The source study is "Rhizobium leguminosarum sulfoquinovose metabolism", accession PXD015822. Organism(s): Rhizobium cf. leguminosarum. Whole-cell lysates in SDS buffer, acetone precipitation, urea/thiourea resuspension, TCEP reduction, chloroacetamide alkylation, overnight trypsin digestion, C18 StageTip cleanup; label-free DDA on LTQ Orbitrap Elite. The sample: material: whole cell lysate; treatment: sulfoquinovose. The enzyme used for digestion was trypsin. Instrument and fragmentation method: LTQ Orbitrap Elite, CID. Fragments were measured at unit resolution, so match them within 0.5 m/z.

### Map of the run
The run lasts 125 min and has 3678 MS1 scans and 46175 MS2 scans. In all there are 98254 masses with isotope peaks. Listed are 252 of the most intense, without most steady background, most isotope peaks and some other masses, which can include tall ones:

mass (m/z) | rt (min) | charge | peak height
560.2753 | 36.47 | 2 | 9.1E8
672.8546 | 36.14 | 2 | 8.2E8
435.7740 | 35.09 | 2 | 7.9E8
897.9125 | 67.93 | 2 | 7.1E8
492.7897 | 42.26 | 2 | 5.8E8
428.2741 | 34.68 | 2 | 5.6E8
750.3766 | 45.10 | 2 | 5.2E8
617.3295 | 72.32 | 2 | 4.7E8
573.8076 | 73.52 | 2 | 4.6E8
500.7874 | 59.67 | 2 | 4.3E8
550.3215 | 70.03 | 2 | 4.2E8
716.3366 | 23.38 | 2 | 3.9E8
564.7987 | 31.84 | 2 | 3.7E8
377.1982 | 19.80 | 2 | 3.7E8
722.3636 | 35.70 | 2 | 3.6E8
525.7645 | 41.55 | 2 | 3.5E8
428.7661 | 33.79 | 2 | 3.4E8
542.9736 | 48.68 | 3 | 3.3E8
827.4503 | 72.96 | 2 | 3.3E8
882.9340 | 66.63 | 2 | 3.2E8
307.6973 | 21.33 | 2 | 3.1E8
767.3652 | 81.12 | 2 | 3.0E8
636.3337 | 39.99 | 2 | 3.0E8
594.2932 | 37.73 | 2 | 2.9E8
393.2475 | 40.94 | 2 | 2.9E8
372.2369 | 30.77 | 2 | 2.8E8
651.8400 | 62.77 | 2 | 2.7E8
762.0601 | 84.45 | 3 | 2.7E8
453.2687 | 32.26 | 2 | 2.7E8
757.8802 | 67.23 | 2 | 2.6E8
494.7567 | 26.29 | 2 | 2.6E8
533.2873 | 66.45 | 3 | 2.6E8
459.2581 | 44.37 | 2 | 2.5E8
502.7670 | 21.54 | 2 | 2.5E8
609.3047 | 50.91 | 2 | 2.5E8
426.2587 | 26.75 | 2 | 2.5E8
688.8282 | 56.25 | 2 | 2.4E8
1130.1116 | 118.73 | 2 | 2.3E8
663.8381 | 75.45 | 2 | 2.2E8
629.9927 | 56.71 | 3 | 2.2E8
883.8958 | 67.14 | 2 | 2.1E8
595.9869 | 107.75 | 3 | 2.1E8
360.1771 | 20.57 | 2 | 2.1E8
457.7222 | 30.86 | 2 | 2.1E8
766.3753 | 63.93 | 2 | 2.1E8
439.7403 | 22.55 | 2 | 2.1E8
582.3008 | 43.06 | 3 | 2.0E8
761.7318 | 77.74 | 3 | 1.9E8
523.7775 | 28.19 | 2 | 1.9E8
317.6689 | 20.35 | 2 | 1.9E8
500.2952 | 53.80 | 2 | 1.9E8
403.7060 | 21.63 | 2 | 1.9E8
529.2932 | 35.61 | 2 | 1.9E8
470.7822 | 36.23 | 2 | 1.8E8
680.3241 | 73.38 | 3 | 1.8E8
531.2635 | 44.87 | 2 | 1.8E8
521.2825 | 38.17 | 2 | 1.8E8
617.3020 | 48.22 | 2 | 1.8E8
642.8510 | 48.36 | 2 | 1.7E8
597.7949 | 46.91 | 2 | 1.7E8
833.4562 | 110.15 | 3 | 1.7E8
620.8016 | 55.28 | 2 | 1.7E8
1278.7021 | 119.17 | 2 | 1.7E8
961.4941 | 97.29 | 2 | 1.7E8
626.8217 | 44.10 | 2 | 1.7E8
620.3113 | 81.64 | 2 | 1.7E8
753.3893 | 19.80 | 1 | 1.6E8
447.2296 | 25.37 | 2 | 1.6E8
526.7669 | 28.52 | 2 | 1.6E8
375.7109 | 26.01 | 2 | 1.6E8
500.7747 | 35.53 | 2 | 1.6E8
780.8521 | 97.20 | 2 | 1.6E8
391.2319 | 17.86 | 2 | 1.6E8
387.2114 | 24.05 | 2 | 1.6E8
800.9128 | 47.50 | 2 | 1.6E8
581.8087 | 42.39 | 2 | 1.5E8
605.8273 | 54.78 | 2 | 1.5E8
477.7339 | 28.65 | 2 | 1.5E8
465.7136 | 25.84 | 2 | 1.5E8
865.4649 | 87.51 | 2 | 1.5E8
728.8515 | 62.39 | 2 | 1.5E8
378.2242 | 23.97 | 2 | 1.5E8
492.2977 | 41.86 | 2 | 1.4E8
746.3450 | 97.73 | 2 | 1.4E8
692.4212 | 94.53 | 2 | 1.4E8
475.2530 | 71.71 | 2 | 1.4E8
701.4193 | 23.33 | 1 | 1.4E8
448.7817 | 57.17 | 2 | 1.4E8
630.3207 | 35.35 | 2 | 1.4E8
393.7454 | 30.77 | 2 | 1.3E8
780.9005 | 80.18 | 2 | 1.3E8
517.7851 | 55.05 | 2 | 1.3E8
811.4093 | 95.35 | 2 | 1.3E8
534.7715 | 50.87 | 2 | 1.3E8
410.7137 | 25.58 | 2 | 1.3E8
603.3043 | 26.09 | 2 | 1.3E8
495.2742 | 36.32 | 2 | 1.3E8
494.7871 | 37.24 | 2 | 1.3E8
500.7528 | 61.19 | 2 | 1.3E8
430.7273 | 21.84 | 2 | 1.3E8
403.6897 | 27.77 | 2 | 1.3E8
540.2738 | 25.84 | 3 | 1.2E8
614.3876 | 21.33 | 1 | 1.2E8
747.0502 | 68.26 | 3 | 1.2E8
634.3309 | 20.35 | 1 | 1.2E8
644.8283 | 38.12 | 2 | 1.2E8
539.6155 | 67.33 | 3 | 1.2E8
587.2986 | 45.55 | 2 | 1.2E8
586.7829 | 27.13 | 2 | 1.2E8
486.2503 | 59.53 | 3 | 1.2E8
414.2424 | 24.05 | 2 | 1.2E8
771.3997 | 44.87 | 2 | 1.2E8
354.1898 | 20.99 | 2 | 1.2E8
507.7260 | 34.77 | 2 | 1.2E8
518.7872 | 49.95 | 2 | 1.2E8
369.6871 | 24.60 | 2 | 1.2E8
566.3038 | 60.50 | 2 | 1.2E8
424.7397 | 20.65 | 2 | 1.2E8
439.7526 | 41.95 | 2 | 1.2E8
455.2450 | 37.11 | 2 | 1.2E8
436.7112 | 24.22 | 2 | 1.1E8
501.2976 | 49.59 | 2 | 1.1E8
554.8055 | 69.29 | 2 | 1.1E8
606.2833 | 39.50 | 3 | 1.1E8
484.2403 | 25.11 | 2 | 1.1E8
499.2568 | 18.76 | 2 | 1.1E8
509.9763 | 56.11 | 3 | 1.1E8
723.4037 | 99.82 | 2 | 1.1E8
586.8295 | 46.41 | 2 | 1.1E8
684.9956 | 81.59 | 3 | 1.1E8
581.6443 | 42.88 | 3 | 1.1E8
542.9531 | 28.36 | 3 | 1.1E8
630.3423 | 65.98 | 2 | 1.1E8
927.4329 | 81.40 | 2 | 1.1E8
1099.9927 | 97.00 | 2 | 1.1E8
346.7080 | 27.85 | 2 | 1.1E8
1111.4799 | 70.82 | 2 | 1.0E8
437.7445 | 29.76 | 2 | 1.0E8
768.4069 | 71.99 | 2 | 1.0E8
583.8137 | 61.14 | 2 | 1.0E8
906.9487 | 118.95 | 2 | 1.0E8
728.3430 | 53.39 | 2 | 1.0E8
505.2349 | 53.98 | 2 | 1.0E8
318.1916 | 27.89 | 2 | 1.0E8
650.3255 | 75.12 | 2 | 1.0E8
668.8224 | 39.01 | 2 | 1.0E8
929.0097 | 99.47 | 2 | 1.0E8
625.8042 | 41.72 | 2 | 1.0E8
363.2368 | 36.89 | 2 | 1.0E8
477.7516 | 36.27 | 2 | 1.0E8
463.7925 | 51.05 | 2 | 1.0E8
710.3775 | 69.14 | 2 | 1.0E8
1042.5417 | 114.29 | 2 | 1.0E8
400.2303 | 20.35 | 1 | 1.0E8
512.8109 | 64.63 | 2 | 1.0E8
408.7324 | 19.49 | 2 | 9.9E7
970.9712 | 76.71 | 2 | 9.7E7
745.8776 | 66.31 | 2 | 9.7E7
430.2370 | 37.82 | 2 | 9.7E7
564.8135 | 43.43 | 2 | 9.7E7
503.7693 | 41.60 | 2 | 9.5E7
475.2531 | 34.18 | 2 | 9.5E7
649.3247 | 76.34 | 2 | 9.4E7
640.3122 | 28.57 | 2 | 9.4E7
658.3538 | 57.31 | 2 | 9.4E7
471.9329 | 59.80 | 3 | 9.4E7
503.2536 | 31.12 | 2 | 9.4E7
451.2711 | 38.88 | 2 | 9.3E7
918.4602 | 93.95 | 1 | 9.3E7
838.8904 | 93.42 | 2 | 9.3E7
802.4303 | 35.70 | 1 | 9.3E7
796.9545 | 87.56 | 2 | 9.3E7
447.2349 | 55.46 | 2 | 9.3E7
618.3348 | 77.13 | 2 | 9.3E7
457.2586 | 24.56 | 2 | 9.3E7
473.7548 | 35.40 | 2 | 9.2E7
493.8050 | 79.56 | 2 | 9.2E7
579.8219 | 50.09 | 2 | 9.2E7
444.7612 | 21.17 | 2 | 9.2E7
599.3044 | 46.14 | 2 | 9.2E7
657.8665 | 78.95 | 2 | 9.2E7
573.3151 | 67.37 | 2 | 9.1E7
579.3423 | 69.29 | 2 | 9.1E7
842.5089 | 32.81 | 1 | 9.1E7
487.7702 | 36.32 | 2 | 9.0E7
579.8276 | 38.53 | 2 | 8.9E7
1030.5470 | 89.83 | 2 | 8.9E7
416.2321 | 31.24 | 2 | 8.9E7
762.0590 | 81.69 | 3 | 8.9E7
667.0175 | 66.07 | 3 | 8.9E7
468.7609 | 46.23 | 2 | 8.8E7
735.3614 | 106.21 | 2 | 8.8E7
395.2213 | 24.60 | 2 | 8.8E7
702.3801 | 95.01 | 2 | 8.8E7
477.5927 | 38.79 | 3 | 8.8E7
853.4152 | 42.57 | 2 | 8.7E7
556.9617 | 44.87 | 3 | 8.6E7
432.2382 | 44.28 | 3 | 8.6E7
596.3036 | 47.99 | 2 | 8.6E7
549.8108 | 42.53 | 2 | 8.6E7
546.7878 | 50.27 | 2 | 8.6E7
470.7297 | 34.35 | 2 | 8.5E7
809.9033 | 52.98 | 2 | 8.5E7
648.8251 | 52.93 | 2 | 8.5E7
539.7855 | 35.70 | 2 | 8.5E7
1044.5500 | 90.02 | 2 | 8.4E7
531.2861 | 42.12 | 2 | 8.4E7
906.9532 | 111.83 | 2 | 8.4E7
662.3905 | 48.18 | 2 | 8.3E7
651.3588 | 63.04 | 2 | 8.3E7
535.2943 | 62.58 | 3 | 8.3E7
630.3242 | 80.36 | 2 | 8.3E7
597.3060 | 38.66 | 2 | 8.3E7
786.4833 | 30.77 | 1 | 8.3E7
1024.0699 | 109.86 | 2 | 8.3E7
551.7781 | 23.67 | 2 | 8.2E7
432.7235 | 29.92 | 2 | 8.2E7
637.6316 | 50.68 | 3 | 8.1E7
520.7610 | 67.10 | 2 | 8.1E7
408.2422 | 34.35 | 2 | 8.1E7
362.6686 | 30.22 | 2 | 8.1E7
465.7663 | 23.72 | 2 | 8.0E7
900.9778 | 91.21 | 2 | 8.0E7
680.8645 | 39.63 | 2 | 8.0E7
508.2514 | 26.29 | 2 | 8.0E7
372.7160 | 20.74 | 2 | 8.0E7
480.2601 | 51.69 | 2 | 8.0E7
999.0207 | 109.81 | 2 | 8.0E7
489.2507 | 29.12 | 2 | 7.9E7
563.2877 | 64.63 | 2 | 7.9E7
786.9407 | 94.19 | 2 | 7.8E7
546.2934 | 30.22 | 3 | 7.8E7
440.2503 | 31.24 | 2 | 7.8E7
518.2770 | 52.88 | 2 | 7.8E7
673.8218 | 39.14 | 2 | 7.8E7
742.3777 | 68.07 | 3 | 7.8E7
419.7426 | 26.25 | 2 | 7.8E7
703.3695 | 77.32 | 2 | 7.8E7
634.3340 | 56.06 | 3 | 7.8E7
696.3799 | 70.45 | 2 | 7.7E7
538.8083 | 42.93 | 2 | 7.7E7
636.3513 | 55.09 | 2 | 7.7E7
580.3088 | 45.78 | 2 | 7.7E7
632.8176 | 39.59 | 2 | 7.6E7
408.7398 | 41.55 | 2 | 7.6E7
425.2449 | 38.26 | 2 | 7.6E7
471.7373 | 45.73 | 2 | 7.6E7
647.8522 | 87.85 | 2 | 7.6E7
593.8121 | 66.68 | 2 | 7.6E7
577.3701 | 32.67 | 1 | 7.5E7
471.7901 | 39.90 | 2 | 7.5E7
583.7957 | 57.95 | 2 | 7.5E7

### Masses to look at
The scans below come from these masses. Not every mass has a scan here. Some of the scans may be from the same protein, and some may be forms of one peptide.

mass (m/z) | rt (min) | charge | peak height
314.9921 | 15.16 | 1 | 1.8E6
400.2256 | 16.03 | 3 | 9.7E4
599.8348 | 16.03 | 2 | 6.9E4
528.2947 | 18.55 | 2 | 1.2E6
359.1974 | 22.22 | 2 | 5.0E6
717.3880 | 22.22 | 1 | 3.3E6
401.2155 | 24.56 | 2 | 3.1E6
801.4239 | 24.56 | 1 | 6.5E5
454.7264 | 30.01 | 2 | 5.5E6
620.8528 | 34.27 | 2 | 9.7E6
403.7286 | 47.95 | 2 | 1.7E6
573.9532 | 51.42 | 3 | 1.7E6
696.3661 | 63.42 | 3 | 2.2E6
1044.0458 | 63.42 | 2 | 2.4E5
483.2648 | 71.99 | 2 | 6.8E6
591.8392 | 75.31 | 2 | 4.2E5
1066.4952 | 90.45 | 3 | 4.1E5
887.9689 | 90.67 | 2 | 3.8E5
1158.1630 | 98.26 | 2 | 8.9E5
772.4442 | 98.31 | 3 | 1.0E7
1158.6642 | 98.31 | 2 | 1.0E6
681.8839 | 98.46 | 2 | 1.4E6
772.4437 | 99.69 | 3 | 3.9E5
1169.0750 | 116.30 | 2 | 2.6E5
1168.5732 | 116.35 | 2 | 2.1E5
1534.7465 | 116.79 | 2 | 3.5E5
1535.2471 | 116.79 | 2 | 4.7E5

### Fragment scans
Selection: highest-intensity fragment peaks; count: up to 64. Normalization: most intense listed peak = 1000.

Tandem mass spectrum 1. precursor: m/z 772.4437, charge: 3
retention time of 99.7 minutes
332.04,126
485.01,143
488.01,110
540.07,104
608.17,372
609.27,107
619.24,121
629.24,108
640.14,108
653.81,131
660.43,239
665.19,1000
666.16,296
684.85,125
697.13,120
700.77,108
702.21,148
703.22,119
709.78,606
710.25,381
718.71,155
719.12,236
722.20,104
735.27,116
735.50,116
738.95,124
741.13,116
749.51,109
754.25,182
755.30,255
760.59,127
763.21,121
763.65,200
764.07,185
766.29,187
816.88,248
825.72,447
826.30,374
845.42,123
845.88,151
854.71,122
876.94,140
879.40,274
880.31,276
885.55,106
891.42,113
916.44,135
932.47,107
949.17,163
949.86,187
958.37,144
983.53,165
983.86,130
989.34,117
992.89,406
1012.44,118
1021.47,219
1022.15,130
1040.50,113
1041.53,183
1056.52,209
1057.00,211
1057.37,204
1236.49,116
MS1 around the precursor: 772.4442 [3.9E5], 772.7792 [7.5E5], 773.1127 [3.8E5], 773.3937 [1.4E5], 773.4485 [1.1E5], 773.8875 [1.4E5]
Fragment ions: 332.04 [y4], 608.17 [y6 +YL], 665.19 [y7 +G], 766.29 [y8 +T], 879.40 [y9 +L], 540.07 [y11^2+ +TV], 488.01 [b5], 702.21 [b7 +TL], 1040.50 [b10 +KPI], 1236.49 [b12 +PV], 719.12 [b14^2+ +TV], 825.72 [b16^2+ +LT], 992.89 [b19^2+ +GYL], 1056.52 [b21^2+ +GA], 660.43 [b13-H2O^2+], 709.78 [b14-H2O^2+], 609.27 [y6 iso1], 666.16 [y7 iso1]
Assignment: TDAISTLKPIPVTVLTGYLGAGK [0.99]

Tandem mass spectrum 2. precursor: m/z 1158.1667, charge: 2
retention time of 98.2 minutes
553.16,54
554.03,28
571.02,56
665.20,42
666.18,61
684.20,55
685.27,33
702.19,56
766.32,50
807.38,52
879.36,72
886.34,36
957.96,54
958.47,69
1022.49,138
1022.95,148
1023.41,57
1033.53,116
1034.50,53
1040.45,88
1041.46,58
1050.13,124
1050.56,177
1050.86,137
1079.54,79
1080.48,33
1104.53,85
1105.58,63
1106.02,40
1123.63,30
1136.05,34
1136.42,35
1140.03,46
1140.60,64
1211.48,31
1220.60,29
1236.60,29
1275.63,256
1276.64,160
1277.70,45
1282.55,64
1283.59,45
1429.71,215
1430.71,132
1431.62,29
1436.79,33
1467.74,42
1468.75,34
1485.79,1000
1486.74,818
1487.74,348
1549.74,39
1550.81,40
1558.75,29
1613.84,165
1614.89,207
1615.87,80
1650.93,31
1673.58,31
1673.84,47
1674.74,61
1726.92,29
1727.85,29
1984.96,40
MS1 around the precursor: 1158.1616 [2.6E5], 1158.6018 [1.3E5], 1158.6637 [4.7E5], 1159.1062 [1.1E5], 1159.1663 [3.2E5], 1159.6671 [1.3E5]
The same neutral mass as scan 1, at another charge, but 2 min earlier. Recurring here: scan 1's b7, b10, b12, y7, y8 and y9.
Fragment ions: 665.20 [y7], 766.32 [y8 +T], 879.36 [y9 +L], 1079.54 [y11 +TV], 1275.63 [y13 +PV], 1485.79 [y15 +PI], 1613.84 [y16 +K], 807.38 [y16^2+], 1726.92 [y17 +L], 957.96 [y19^2+ +ST], 1050.56 [y21^2+ +AI], 702.19 [b7], 1040.45 [b10 +KPI], 1236.60 [b12 +PV], 1436.79 [b14 +TV], 1549.74 [b15 +L], 1650.93 [b16 +T], 1467.74 [y15-H2O], 684.20 [b7-H2O], 1022.49 [b10-H2O], 1041.46 [b10 iso1], 1080.48 [y11 iso1], 1276.64 [y13 iso1], 1486.74 [y15 iso1], 1550.81 [b15 iso1], 1727.85 [y17 iso1]
Assignment: TDAISTLKPIPVTVLTGYLGAGK [0.90]

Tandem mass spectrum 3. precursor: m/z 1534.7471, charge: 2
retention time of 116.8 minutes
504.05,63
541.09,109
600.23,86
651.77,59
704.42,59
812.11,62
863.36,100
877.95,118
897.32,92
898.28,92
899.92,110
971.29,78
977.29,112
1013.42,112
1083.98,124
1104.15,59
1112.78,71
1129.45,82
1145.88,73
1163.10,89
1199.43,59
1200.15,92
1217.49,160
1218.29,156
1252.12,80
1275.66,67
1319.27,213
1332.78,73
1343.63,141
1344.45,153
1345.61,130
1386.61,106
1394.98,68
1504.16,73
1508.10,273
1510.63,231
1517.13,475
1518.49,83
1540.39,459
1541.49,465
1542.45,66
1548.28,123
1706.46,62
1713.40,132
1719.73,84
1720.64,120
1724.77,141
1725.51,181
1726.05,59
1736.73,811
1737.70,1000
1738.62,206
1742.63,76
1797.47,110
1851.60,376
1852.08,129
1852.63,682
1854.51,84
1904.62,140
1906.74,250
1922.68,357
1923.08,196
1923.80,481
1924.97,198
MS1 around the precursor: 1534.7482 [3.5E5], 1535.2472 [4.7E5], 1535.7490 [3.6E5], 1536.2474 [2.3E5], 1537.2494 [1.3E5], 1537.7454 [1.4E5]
Fragment ions: 504.05 [y4], 897.32 [y7 +FMD], 1344.45 [y11], 1540.39 [y13 +PV], 1736.73 [y15 +PV], 1851.60 [y16 +D], 1922.68 [y17 +A], 1217.49 [b12], 1332.78 [b13 +D], 1724.77 [b17], 1923.80 [b19 +AQ], 1719.73 [y15-NH3], 1199.43 [b12-H2O], 1510.63 [b15-H2O], 1906.74 [b19-NH3], 1345.61 [y11 iso1], 1541.49 [y13 iso1], 1737.70 [y15 iso1], 1924.97 [b19 iso1]
Assignment: FDGIIVETTGLADPVPVAQTFFMDDDVR [0.90]

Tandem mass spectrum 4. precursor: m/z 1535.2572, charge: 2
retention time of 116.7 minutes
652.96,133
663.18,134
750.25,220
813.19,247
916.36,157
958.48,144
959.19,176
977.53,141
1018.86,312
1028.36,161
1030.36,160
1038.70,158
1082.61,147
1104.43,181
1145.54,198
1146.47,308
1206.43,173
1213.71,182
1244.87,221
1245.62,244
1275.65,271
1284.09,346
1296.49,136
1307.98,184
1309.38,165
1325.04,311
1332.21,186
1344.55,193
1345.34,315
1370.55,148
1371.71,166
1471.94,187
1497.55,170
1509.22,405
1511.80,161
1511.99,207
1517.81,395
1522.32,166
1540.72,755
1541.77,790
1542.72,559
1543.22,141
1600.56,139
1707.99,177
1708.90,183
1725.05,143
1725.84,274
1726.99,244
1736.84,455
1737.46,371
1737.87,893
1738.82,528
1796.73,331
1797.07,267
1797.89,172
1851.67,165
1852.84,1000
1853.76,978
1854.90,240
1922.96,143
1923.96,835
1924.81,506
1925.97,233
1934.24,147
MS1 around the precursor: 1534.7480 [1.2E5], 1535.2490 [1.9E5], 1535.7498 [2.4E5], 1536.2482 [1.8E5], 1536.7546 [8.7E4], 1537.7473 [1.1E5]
Fragment ions: 750.25 [y6], 1145.54 [y9 +TFF], 1344.55 [y11 +AQ], 1540.72 [y13 +PV], 1736.84 [y15 +PV], 1851.67 [y16 +D], 1922.96 [y17 +A], 1018.86 [y18^2+ +L], 1146.47 [b11], 1725.05 [b17], 1923.96 [b19 +AQ], 958.48 [b9-H2O], 1541.77 [y13 iso1], 1924.81 [b19 iso1]
Assignment: FDGIIVETTGLADPVPVAQTFFMDDDVR at M+1 [0.85]

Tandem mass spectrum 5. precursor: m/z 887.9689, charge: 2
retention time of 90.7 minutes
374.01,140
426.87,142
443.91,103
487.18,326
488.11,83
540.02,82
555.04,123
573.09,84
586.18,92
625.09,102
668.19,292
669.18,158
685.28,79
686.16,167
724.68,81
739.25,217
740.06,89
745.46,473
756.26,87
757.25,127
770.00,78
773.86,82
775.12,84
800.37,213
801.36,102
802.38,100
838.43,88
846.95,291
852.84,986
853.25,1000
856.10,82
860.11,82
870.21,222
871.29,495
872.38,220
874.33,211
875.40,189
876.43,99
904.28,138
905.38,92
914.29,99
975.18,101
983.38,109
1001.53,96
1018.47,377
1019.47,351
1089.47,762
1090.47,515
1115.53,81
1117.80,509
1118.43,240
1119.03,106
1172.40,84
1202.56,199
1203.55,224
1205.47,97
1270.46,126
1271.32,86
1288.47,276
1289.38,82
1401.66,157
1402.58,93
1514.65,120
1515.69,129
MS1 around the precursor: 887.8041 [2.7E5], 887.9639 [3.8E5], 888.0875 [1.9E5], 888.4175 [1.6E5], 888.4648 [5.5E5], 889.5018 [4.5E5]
Fragment ions: 374.01 [y3 +INK], 487.18 [y4 +I], 586.18 [y5 +V], 685.28 [y6 +V], 800.37 [y7 +D], 871.29 [y8 +A], 1018.47 [y9 +F], 1089.47 [y10 +A], 1202.56 [y11 +I], 573.09 [b5], 686.16 [b6 +I], 757.25 [b7 +A], 904.28 [b8 +F], 975.18 [b9 +A], 1288.47 [b12 +DVV], 1401.66 [b13 +I], 1514.65 [b14 +I], 555.04 [b5-H2O], 668.19 [b6-H2O], 739.25 [b7-H2O], 1172.40 [b11-NH3], 1270.46 [b12-H2O], 488.11 [y4 iso1], 740.06 [b7-H2O iso1], 801.36 [y7 iso1], 872.38 [y8 iso1], 905.38 [b8 iso1], 1090.47 [y10 iso1], 1271.32 [b12-H2O iso1], 1289.38 [b12 iso1], 1402.58 [b13 iso1], 1515.69 [b14 iso1]
Assignment: EAEDQIAFADVVIINK [0.90]

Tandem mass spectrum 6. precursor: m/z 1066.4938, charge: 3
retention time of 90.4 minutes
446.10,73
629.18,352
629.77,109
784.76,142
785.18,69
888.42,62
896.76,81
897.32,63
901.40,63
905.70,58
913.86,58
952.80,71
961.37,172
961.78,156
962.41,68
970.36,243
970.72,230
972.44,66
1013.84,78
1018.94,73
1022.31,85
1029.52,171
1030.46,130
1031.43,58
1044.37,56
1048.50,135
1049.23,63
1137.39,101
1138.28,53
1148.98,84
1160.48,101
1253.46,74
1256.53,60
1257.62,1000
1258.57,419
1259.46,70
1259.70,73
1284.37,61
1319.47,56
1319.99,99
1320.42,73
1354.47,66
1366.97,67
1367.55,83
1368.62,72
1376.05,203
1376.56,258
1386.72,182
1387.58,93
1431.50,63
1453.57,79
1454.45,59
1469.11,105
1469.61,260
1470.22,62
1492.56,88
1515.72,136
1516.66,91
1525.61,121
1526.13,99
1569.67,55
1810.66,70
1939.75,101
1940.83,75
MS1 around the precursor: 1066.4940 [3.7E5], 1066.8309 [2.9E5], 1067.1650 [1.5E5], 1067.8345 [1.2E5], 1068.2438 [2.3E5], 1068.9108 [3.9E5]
Fragment ions: 446.10 [y3 +WLK], 901.40 [y7], 1029.52 [y9 +GA], 1160.48 [y10 +M], 1257.62 [y11 +P], 629.18 [y11^2+], 1386.72 [y12 +E], 1515.72 [y13 +E], 1492.56 [y27^2+], 1253.46 [b12], 1354.47 [b13 +T], 1453.57 [b14 +V], 784.76 [b15^2+ +D], 1810.66 [b17 +IE], 1939.75 [b18 +E], 970.36 [b18^2+], 1018.94 [b19^2+ +P], 1148.98 [b22^2+ +MGA], 1319.47 [b25^2+ +DNL], 1376.56 [b26^2+ +L], 1469.61 [b27^2+ +W], 1525.61 [b28^2+ +L], 896.76 [b17-H2O^2+], 961.37 [b18-H2O^2+], 1366.97 [b26-H2O^2+], 1030.46 [y9 iso1], 1258.57 [y11 iso1], 1387.58 [y12 iso1], 1454.45 [b14 iso1], 1516.66 [y13 iso1], 1940.83 [b18 iso1]
Assignment: VNENTGGEEHDATVDIEEPMGADNLLWLK at M+1 [0.99]

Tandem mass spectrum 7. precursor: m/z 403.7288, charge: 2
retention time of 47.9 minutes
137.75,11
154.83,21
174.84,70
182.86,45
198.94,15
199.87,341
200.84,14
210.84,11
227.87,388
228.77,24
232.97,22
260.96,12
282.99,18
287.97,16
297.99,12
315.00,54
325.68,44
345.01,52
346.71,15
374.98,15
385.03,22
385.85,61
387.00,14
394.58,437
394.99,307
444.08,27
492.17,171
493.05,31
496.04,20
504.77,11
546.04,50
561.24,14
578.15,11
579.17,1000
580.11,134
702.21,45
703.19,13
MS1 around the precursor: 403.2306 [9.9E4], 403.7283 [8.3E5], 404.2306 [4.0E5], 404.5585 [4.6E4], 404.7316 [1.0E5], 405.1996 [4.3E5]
Fragment ions: 174.84 [y1 +R], 287.97 [y2 +L], 345.01 [y3 +G], 492.17 [y4 +F], 579.17 [y5 +S], 227.87 [b2 +NL], 315.00 [b3 +S], 444.08 [b4-H2O], 199.87 [a2], 394.58 [prec-H2O^2+], 493.05 [y4 iso1], 580.11 [y5 iso1]
Assignment: NLSFGLR [0.99]

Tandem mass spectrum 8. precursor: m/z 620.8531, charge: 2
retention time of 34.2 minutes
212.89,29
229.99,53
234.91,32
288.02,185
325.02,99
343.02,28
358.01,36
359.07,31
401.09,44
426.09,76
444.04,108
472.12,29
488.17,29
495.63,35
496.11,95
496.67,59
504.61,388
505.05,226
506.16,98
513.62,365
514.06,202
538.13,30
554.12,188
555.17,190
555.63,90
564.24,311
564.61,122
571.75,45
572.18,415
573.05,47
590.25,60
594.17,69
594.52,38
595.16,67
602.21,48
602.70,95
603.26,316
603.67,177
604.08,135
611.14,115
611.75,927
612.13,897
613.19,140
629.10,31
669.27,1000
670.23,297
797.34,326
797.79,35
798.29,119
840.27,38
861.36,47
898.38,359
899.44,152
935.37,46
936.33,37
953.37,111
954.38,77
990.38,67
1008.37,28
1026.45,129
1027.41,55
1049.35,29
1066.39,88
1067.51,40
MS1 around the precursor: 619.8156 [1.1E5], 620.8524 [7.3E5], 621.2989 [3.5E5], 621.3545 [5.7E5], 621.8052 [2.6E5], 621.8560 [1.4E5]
Fragment ions: 288.02 [y2 +LR], 401.09 [y3 +I], 669.27 [y6 +GPN], 797.34 [y7 +Q], 898.38 [y8 +T], 1026.45 [y9 +Q], 513.62 [y9^2+], 564.24 [y10^2+ +T], 343.02 [b3 +ITQ], 444.04 [b4 +T], 572.18 [b5 +Q], 629.10 [b6 +G], 840.27 [b8 +PN], 953.37 [b9 +I], 1066.39 [b10 +L], 1008.37 [y9-H2O], 325.02 [b3-H2O], 426.09 [b4-H2O], 554.12 [b5-H2O], 555.17 [b5-NH3], 611.14 [b6-H2O], 935.37 [b9-H2O], 1049.35 [b10-NH3], 611.75 [prec-H2O^2+], 573.05 [b5 iso1], 670.23 [y6 iso1], 899.44 [y8 iso1], 954.38 [b9 iso1], 1027.41 [y9 iso1], 1067.51 [b10 iso1]
Assignment: ITQTQGPNILR [0.99]

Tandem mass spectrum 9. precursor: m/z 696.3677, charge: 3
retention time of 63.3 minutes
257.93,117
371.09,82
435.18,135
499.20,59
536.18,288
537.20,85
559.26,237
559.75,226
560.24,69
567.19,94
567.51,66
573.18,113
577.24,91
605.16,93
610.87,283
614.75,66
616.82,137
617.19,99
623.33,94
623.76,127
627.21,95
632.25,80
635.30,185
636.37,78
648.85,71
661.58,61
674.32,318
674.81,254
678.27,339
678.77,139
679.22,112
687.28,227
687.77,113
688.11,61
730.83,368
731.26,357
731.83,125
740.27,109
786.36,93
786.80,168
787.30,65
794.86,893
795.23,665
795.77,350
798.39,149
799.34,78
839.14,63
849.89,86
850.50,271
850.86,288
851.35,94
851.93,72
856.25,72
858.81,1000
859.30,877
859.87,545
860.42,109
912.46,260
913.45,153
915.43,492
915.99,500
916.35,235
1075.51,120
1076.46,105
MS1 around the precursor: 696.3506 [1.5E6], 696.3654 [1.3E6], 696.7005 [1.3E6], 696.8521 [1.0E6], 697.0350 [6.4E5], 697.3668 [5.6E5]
Fragment ions: 559.26 [y9^2+], 616.82 [y10^2+ +D], 674.32 [y11^2+ +D], 730.83 [y12^2+ +L], 794.86 [y13^2+ +Q], 858.81 [y14^2+ +Q], 573.18 [y14^3+], 915.43 [y15^2+ +I], 610.87 [y15^3+], 371.09 [b4], 499.20 [b5 +Q], 627.21 [b6 +Q], 740.27 [b7 +L], 635.30 [b12^2+], 687.28 [y5-H2O]
Assignment: SGIIQQLDDPTTIYNRPR [0.90]

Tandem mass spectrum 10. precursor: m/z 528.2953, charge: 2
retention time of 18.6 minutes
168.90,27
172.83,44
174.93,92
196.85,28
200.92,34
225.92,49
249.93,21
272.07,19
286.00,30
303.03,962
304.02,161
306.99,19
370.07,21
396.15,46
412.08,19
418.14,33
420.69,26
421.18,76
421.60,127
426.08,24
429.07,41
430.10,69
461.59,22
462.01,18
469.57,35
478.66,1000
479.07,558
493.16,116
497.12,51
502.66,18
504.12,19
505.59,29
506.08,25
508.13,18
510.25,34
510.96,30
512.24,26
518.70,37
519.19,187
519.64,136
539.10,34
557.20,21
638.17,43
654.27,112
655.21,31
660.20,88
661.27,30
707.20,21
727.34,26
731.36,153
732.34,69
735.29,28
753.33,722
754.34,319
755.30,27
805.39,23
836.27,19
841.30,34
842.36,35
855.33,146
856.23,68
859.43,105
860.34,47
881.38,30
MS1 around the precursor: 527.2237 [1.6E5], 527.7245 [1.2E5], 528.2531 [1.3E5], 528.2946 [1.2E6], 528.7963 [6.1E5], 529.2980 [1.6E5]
Fragment ions: 174.93 [y1 +R], 303.03 [y2 +K], 418.14 [y3 +D], 660.20 [y5 +EI], 731.36 [y6 +A], 859.43 [y7 +Q], 478.66 [y8^2+ +P], 396.15 [b4], 753.33 [b7 +EID], 881.38 [b8 +K], 841.30 [y7-H2O], 842.36 [y7-NH3], 735.29 [b7-H2O], 519.19 [prec-H2O^2+], 661.27 [y5 iso1], 732.34 [y6 iso1], 754.34 [b7 iso1], 860.34 [y7 iso1]
Assignment: VPQAEIDKR [0.99]

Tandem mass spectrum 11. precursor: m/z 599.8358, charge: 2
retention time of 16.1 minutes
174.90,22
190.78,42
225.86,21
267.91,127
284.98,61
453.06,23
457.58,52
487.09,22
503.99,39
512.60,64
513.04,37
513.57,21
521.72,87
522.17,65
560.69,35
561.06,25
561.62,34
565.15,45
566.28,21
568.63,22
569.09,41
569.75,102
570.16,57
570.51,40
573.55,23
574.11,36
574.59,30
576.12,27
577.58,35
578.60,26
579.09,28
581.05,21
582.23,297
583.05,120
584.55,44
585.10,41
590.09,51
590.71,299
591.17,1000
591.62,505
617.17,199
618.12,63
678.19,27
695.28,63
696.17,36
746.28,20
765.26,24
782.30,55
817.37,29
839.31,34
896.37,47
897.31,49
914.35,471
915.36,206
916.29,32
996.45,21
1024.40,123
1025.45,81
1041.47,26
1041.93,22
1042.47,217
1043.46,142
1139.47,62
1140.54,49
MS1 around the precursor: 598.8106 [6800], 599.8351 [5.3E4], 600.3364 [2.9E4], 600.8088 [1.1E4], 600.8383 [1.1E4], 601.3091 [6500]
Fragment ions: 174.90 [y1 +R], 617.17 [y6], 746.28 [y7 +E], 817.37 [y8 +A], 914.35 [y9 +P], 457.58 [y9^2+], 1042.47 [y10 +K], 521.72 [y10^2+], 582.23 [b5], 695.28 [b6 +L], 782.30 [b7 +S], 839.31 [b8 +G], 1024.40 [b10 +GQ], 487.09 [y5-NH3], 897.31 [y9-NH3], 267.91 [b2-NH3], 565.15 [b5-NH3], 678.19 [b6-NH3], 765.26 [b7-NH3], 996.45 [a10], 591.17 [prec-H2O^2+], 591.62 [prec-NH3^2+], 566.28 [b5-NH3 iso1], 583.05 [b5 iso1], 618.12 [y6 iso1], 696.17 [b6 iso1], 915.36 [y9 iso1], 1043.46 [y10 iso1]
Assignment: RKPAELSGGQR [0.99]

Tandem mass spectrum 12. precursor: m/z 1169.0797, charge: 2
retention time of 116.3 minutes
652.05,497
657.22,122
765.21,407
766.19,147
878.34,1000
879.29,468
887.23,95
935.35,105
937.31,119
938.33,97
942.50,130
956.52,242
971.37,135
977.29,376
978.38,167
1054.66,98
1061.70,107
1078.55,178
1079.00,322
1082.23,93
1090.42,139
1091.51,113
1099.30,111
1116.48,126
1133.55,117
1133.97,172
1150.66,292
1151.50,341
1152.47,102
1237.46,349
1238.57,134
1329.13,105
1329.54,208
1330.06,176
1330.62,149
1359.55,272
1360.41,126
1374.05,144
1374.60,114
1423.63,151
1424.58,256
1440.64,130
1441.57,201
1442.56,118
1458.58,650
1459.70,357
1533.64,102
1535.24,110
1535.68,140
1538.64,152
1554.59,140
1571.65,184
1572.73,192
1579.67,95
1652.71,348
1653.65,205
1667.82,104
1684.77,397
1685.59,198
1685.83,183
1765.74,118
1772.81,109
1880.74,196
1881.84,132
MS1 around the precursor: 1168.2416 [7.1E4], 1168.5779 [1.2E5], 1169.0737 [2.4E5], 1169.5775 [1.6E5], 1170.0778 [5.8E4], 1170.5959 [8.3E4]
Fragment ions: 652.05 [y7], 765.21 [y8 +L], 878.34 [y9 +L], 977.29 [y10 +V], 1090.42 [y11 +L], 1237.46 [y12 +F], 1423.63 [y14 +GE], 1538.64 [y15 +D], 1652.71 [y16 +N], 1765.74 [y17 +I], 1880.74 [y18 +D], 1054.66 [y20^2+ +NL], 1099.30 [b10], 1359.55 [b12 +FL], 1458.58 [b13 +V], 1571.65 [b14 +L], 1684.77 [b15 +L], 1082.23 [b10-NH3], 1440.64 [b13-H2O], 1441.57 [b13-NH3], 1554.59 [b14-NH3], 1667.82 [b15-NH3], 766.19 [y8 iso1], 879.29 [y9 iso1], 978.38 [y10 iso1], 1091.51 [y11 iso1], 1238.57 [y12 iso1], 1360.41 [b12 iso1], 1442.56 [b13-NH3 iso1], 1459.70 [b13 iso1], 1572.73 [b14 iso1], 1653.65 [y16 iso1], 1685.59 [b15 iso1], 1881.84 [y18 iso1]
Assignment: DLNLDINDGEFLVLLGSSGC[+57.0215]GK at M+1 [0.98]

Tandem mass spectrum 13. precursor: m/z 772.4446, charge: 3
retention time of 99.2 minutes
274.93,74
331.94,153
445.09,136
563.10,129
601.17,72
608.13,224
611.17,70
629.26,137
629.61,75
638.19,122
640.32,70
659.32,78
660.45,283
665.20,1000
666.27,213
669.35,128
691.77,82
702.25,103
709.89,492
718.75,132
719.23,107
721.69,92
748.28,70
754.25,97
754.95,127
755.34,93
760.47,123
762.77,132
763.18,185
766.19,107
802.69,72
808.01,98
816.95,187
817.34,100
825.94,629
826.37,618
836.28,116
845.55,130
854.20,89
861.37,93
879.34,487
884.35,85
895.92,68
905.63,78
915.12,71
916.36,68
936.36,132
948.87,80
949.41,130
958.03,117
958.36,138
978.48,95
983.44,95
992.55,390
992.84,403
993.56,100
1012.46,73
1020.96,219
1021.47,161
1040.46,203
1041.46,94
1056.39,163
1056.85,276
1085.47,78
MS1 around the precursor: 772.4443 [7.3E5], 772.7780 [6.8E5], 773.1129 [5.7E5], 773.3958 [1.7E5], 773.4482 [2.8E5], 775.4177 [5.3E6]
Same precursor as scan 1. The peaks in common include scan 1's b16^2+, b19^2+, b21^2+, y4, y6, y7, y8 and y9.
Fragment ions: 274.93 [y3 +AGK], 331.94 [y4 +G], 445.09 [y5 +L], 608.13 [y6 +Y], 665.20 [y7 +G], 766.19 [y8 +T], 879.34 [y9 +L], 978.48 [y10 +V], 638.19 [y13^2+ +PVT], 958.03 [y19^2+], 702.25 [b7], 1040.46 [b10 +KPI], 669.35 [b13^2+ +PVT], 718.75 [b14^2+ +V], 825.94 [b16^2+ +LT], 936.36 [b18^2+ +GY], 992.84 [b19^2+ +L], 1020.96 [b20^2+ +G], 1056.39 [b21^2+ +A], 1085.47 [b22^2+ +G], 748.28 [y8-H2O], 861.37 [y9-H2O], 905.63 [y18-H2O^2+], 660.45 [b13-H2O^2+], 709.89 [b14-H2O^2+], 816.95 [b16-H2O^2+], 845.55 [b17-H2O^2+], 983.44 [b19-H2O^2+], 666.27 [y7 iso1], 1041.46 [b10 iso1]
Assignment: TDAISTLKPIPVTVLTGYLGAGK [0.99]

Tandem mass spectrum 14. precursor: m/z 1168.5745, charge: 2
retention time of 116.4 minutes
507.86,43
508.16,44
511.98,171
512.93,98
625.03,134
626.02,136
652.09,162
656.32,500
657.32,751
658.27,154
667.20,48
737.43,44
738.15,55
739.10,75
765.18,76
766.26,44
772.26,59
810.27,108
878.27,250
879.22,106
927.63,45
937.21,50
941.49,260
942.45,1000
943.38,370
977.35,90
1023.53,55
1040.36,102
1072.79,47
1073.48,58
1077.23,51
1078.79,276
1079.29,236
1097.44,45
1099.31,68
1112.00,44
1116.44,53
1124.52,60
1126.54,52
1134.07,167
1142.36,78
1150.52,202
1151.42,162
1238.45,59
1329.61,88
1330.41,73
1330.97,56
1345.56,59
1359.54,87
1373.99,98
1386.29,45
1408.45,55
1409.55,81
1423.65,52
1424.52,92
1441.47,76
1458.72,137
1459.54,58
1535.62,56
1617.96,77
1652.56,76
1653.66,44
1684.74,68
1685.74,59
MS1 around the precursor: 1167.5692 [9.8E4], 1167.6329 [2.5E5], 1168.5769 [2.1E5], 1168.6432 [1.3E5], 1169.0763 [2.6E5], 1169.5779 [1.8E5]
Fragment ions: 508.16 [y5], 652.09 [y7 +GS], 765.18 [y8 +L], 878.27 [y9 +L], 977.35 [y10 +V], 1423.65 [y14], 1652.56 [y16 +ND], 1099.31 [b10], 1359.54 [b12 +FL], 1458.72 [b13 +V], 1684.74 [b15 +LL], 1073.48 [y11-NH3], 667.20 [b6-NH3], 1441.47 [b13-NH3], 656.32 [a6], 942.45 [a9], 766.26 [y8 iso1], 879.22 [y9 iso1], 1459.54 [b13 iso1], 1653.66 [y16 iso1], 1685.74 [b15 iso1]
Assignment: DLNLDINDGEFLVLLGSSGC[+57.0215]GK [0.90]

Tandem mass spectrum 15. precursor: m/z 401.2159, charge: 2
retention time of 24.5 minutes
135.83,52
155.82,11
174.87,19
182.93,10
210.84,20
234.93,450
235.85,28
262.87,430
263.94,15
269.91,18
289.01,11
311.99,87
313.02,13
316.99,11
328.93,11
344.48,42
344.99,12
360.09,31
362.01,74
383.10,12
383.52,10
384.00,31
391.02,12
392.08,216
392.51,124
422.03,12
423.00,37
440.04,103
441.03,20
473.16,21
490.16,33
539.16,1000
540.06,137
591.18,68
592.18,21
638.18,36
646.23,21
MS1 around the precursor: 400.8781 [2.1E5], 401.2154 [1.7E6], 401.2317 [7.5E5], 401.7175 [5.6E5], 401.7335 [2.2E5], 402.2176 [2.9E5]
Fragment ions: 311.99 [y3 +GVH], 440.04 [y4 +Q], 539.16 [y5 +V], 638.18 [y6 +V], 262.87 [b2 +YV], 362.01 [b3 +V], 490.16 [b4 +Q], 646.23 [b6 +GV], 423.00 [y4-NH3], 473.16 [b4-NH3], 234.93 [a2], 392.08 [prec-H2O^2+], 441.03 [y4 iso1], 540.06 [y5 iso1]
Assignment: YVVQGVH [0.98]

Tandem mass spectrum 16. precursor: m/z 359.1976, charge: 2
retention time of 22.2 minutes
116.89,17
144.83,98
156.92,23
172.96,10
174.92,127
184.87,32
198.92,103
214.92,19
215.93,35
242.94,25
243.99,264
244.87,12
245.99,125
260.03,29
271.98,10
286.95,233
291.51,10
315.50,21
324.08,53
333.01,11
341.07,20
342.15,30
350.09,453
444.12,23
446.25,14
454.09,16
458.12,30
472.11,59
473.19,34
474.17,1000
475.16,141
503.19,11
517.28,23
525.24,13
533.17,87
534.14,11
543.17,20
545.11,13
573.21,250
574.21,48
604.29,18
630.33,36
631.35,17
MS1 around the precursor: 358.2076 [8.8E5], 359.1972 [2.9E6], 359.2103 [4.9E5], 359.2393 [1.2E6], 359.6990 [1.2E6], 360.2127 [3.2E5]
Fragment ions: 174.92 [y1 +R], 245.99 [y2 +A], 474.17 [y4 +DL], 573.21 [y5 +V], 286.95 [y5^2+], 630.33 [y6 +G], 315.50 [y6^2+], 144.83 [b2 +SG], 243.99 [b3 +V], 472.11 [b5 +DL], 543.17 [b6 +A], 156.92 [y1-H2O], 342.15 [y3-NH3], 215.93 [a3], 444.12 [a5], 350.09 [prec-H2O^2+], 475.16 [y4 iso1], 574.21 [y5 iso1], 631.35 [y6 iso1]
Assignment: SGVDLAR [0.90]

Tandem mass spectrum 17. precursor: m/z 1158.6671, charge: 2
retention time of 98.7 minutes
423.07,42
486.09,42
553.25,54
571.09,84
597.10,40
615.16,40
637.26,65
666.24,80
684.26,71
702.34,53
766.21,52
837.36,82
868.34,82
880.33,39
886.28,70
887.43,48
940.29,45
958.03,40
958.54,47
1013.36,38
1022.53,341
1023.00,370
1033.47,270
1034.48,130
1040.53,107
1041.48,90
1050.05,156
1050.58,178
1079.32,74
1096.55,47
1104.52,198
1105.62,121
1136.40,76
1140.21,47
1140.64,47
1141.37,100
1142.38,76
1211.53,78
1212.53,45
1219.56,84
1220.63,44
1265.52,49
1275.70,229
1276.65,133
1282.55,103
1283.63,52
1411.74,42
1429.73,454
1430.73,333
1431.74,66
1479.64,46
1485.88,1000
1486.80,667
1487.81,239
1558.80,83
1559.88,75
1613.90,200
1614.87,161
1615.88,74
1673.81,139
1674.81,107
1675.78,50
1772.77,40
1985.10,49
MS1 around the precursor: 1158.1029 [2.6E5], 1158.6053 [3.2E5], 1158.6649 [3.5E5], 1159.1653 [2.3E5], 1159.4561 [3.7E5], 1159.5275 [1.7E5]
Fragment ions: 766.21 [y8], 1275.70 [y13], 1485.88 [y15 +PI], 1613.90 [y16 +K], 958.03 [y19^2+ +STL], 1050.58 [y21^2+ +AI], 702.34 [b7], 1040.53 [b10 +KPI], 571.09 [b6-H2O], 684.26 [b7-H2O], 1022.53 [b10-H2O], 1219.56 [b12-NH3], 1041.48 [b10 iso1], 1220.63 [b12-NH3 iso1], 1276.65 [y13 iso1], 1486.80 [y15 iso1], 1614.87 [y16 iso1]
Assignment: TDAISTLKPIPVTVLTGYLGAGK at M+1 [0.90]

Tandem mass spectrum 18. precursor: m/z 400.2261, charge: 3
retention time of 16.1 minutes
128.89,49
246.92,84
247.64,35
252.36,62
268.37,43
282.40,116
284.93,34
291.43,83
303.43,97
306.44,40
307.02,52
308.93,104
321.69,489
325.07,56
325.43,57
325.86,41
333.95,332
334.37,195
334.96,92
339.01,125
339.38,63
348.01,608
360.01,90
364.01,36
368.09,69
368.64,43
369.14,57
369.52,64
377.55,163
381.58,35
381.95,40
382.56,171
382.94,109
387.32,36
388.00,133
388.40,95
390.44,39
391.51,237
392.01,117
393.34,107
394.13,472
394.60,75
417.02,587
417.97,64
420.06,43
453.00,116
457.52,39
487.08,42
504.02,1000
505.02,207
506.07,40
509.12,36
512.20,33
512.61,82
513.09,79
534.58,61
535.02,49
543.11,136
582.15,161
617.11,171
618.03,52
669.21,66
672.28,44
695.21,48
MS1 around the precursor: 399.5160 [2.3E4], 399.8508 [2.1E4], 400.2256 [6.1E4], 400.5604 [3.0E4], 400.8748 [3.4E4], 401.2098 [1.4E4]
The same neutral mass as scan 11, in a different charge state and at about the same time. The peaks in common include scan 11's b5, b6, y6 and y9^2+.
Fragment ions: 360.01 [y3 +GQR], 417.02 [y4 +G], 504.02 [y5 +S], 617.11 [y6 +L], 308.93 [y6^2+], 457.52 [y9^2+ +PAE], 381.95 [b3 +RKP], 453.00 [b4 +A], 582.15 [b5 +E], 291.43 [b5^2+], 695.21 [b6 +L], 348.01 [b6^2+], 391.51 [b7^2+ +S], 339.01 [b6-H2O^2+], 382.56 [b7-H2O^2+], 512.61 [b10^2+ or y10-H2O^2+], 394.13 [prec-H2O^3+], 417.97 [y4 iso1], 505.02 [y5 iso1], 618.03 [y6 iso1]
Assignment: RKPAELSGGQR [0.99]

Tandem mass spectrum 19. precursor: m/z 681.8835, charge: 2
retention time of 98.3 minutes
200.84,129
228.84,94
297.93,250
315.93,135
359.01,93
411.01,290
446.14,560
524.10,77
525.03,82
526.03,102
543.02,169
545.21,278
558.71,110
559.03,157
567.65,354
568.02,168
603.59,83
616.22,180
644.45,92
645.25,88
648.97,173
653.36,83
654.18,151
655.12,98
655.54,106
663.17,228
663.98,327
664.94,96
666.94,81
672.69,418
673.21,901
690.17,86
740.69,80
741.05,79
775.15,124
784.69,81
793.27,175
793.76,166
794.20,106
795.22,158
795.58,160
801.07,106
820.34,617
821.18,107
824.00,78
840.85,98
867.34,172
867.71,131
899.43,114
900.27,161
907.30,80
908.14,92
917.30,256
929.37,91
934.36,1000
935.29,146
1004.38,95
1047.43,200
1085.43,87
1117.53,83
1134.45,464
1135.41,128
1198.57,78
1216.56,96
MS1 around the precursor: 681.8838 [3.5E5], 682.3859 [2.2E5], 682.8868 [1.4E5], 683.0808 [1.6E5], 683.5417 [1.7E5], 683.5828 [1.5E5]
Fragment ions: 359.01 [y3 +VLK], 446.14 [y4 +S], 545.21 [y5 +V], 616.22 [y6 +A], 820.34 [y8 +FG], 934.36 [y9 +N], 1047.43 [y10 +L], 524.10 [y10^2+], 1134.45 [y11 +S], 567.65 [y11^2+], 228.84 [b2 +DL], 315.93 [b3 +S], 543.02 [b5 +LN], 690.17 [b6 +F], 917.30 [b9 +GAV], 1004.38 [b10 +S], 1216.56 [b12 +VL], 297.93 [b3-H2O], 411.01 [b4-H2O], 525.03 [b5-H2O], 526.03 [b5-NH3], 900.27 [b9-NH3], 1085.43 [b11-H2O], 1198.57 [b12-H2O], 672.69 [prec-H2O^2+], 821.18 [y8 iso1], 935.29 [y9 iso1], 1135.41 [y11 iso1]
Assignment: DLSLNFGAVSVLK [0.99]

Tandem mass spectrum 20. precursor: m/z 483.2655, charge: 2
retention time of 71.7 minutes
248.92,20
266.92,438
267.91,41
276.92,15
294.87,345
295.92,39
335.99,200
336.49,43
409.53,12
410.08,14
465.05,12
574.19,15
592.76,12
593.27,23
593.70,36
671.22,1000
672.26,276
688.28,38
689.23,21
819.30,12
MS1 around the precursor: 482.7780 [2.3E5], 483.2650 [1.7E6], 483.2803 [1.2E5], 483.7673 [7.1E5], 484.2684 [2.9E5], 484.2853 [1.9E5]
Fragment ions: 671.22 [y5], 335.99 [y5^2+], 294.87 [b2 +FF], 819.30 [b6], 266.92 [a2], 672.26 [y5 iso1]
Assignment: FFPWIQK [0.98]

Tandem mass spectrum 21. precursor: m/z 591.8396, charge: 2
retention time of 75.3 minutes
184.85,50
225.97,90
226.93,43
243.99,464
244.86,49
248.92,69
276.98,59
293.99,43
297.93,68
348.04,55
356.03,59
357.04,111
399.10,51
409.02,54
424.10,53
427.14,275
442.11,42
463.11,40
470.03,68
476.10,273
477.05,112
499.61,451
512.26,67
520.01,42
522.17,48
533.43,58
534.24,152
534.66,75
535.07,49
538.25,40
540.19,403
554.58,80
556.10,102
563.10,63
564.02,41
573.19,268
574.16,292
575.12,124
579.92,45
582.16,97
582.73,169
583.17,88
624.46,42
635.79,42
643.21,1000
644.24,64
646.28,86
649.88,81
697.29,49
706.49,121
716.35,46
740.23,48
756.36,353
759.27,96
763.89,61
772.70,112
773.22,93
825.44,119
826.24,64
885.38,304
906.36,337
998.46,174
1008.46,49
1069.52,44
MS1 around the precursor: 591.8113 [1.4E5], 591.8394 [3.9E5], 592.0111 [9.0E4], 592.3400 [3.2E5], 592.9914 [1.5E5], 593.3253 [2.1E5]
Fragment ions: 643.21 [y5], 756.36 [y6 +I], 885.38 [y7 +E], 998.46 [y8 +L], 499.61 [y8^2+], 1069.52 [y9 +A], 427.14 [b4], 540.19 [b5 +I], 1008.46 [b9], 522.17 [b5-H2O], 512.26 [a5], 582.73 [prec-H2O^2+], 644.24 [y5 iso1]
Assignment: IALEIPEIER [0.99]

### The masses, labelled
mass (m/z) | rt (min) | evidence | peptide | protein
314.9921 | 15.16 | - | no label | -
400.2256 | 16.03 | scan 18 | RKPAELSGGQR | Multiple sugar transport system ATP-binding protein (A0AAE2MJ32)
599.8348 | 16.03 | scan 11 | RKPAELSGGQR | Multiple sugar transport system ATP-binding protein (A0AAE2MJ32)
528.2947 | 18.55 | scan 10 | VPQAEIDKR | Multiple sugar transport system ATP-binding protein (A0AAE2MJ32)
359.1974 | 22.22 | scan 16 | SGVDLAR | CobW/HypB/UreG, nucleotide-binding domain family protein (A0A2Z4YH96)
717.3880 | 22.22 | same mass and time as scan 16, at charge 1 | SGVDLAR | CobW/HypB/UreG, nucleotide-binding domain family protein (A0A2Z4YH96)
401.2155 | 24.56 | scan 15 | YVVQGVH | CobW/HypB/UreG, nucleotide-binding domain family protein (A0A2Z4YH96)
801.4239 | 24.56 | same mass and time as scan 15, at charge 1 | YVVQGVH | CobW/HypB/UreG, nucleotide-binding domain family protein (A0A2Z4YH96)
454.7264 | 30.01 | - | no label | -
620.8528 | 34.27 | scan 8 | ITQTQGPNILR | CobW/HypB/UreG, nucleotide-binding domain family protein (A0A2Z4YH96)
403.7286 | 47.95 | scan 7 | NLSFGLR | Multiple sugar transport system ATP-binding protein (A0AAE2MJ32)
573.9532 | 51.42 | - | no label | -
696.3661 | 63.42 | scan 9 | SGIIQQLDDPTTIYNRPR | Multiple sugar transport system ATP-binding protein (A0AAE2MJ32)
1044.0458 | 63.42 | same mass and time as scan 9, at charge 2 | SGIIQQLDDPTTIYNRPR | Multiple sugar transport system ATP-binding protein (A0AAE2MJ32)
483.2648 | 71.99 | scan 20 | FFPWIQK | CobW/HypB/UreG, nucleotide-binding domain family protein (A0A2Z4YH96)
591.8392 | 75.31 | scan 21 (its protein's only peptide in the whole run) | IALEIPEIER | Type II toxin-antitoxin system PemK/MazF family toxin (A0A4V2II73) (rests on one peptide)
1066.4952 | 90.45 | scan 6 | VNENTGGEEHDATVDIEEPMGADNLLWLK at M+1 | Multiple sugar transport system ATP-binding protein (A0AAE2MJ32)
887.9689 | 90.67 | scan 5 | EAEDQIAFADVVIINK | CobW/HypB/UreG, nucleotide-binding domain family protein (A0A2Z4YH96)
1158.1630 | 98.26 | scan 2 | TDAISTLKPIPVTVLTGYLGAGK | CobW/HypB/UreG, nucleotide-binding domain family protein (A0A2Z4YH96)
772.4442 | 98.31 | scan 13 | TDAISTLKPIPVTVLTGYLGAGK | CobW/HypB/UreG, nucleotide-binding domain family protein (A0A2Z4YH96)
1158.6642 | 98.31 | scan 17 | TDAISTLKPIPVTVLTGYLGAGK at M+1 | CobW/HypB/UreG, nucleotide-binding domain family protein (A0A2Z4YH96)
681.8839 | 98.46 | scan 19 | DLSLNFGAVSVLK | Multiple sugar transport system ATP-binding protein (A0AAE2MJ32)
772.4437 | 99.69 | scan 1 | TDAISTLKPIPVTVLTGYLGAGK | CobW/HypB/UreG, nucleotide-binding domain family protein (A0A2Z4YH96)
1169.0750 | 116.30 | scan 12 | DLNLDINDGEFLVLLGSSGC[+57.0215]GK at M+1 | Multiple sugar transport system ATP-binding protein (A0AAE2MJ32)
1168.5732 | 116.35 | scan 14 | DLNLDINDGEFLVLLGSSGC[+57.0215]GK | Multiple sugar transport system ATP-binding protein (A0AAE2MJ32)
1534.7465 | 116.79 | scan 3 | FDGIIVETTGLADPVPVAQTFFMDDDVR | CobW/HypB/UreG, nucleotide-binding domain family protein (A0A2Z4YH96)
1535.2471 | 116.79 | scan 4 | FDGIIVETTGLADPVPVAQTFFMDDDVR at M+1 | CobW/HypB/UreG, nucleotide-binding domain family protein (A0A2Z4YH96)

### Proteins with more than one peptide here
- Scans 1, 2, 3, 4, 5, 8, 13, 15, 16, 17 and 20: 7 peptides of CobW/HypB/UreG, nucleotide-binding domain family protein (DLJ82_2366, A0A2Z4YH96, Rhizobium leguminosarum). These scans cover residues 2-24, 94-121, 147-162, 193-199, 289-306 and 320-326 of its 370 residues.
- Scans 6, 7, 9, 10, 11, 12, 14, 18 and 19: 7 peptides of Multiple sugar transport system ATP-binding protein (GGE16_002035, A0AAE2MJ32, Rhizobium leguminosarum). These scans cover residues 16-50, 103-109, 113-121, 137-147, 217-234 and 298-326 of its 368 residues.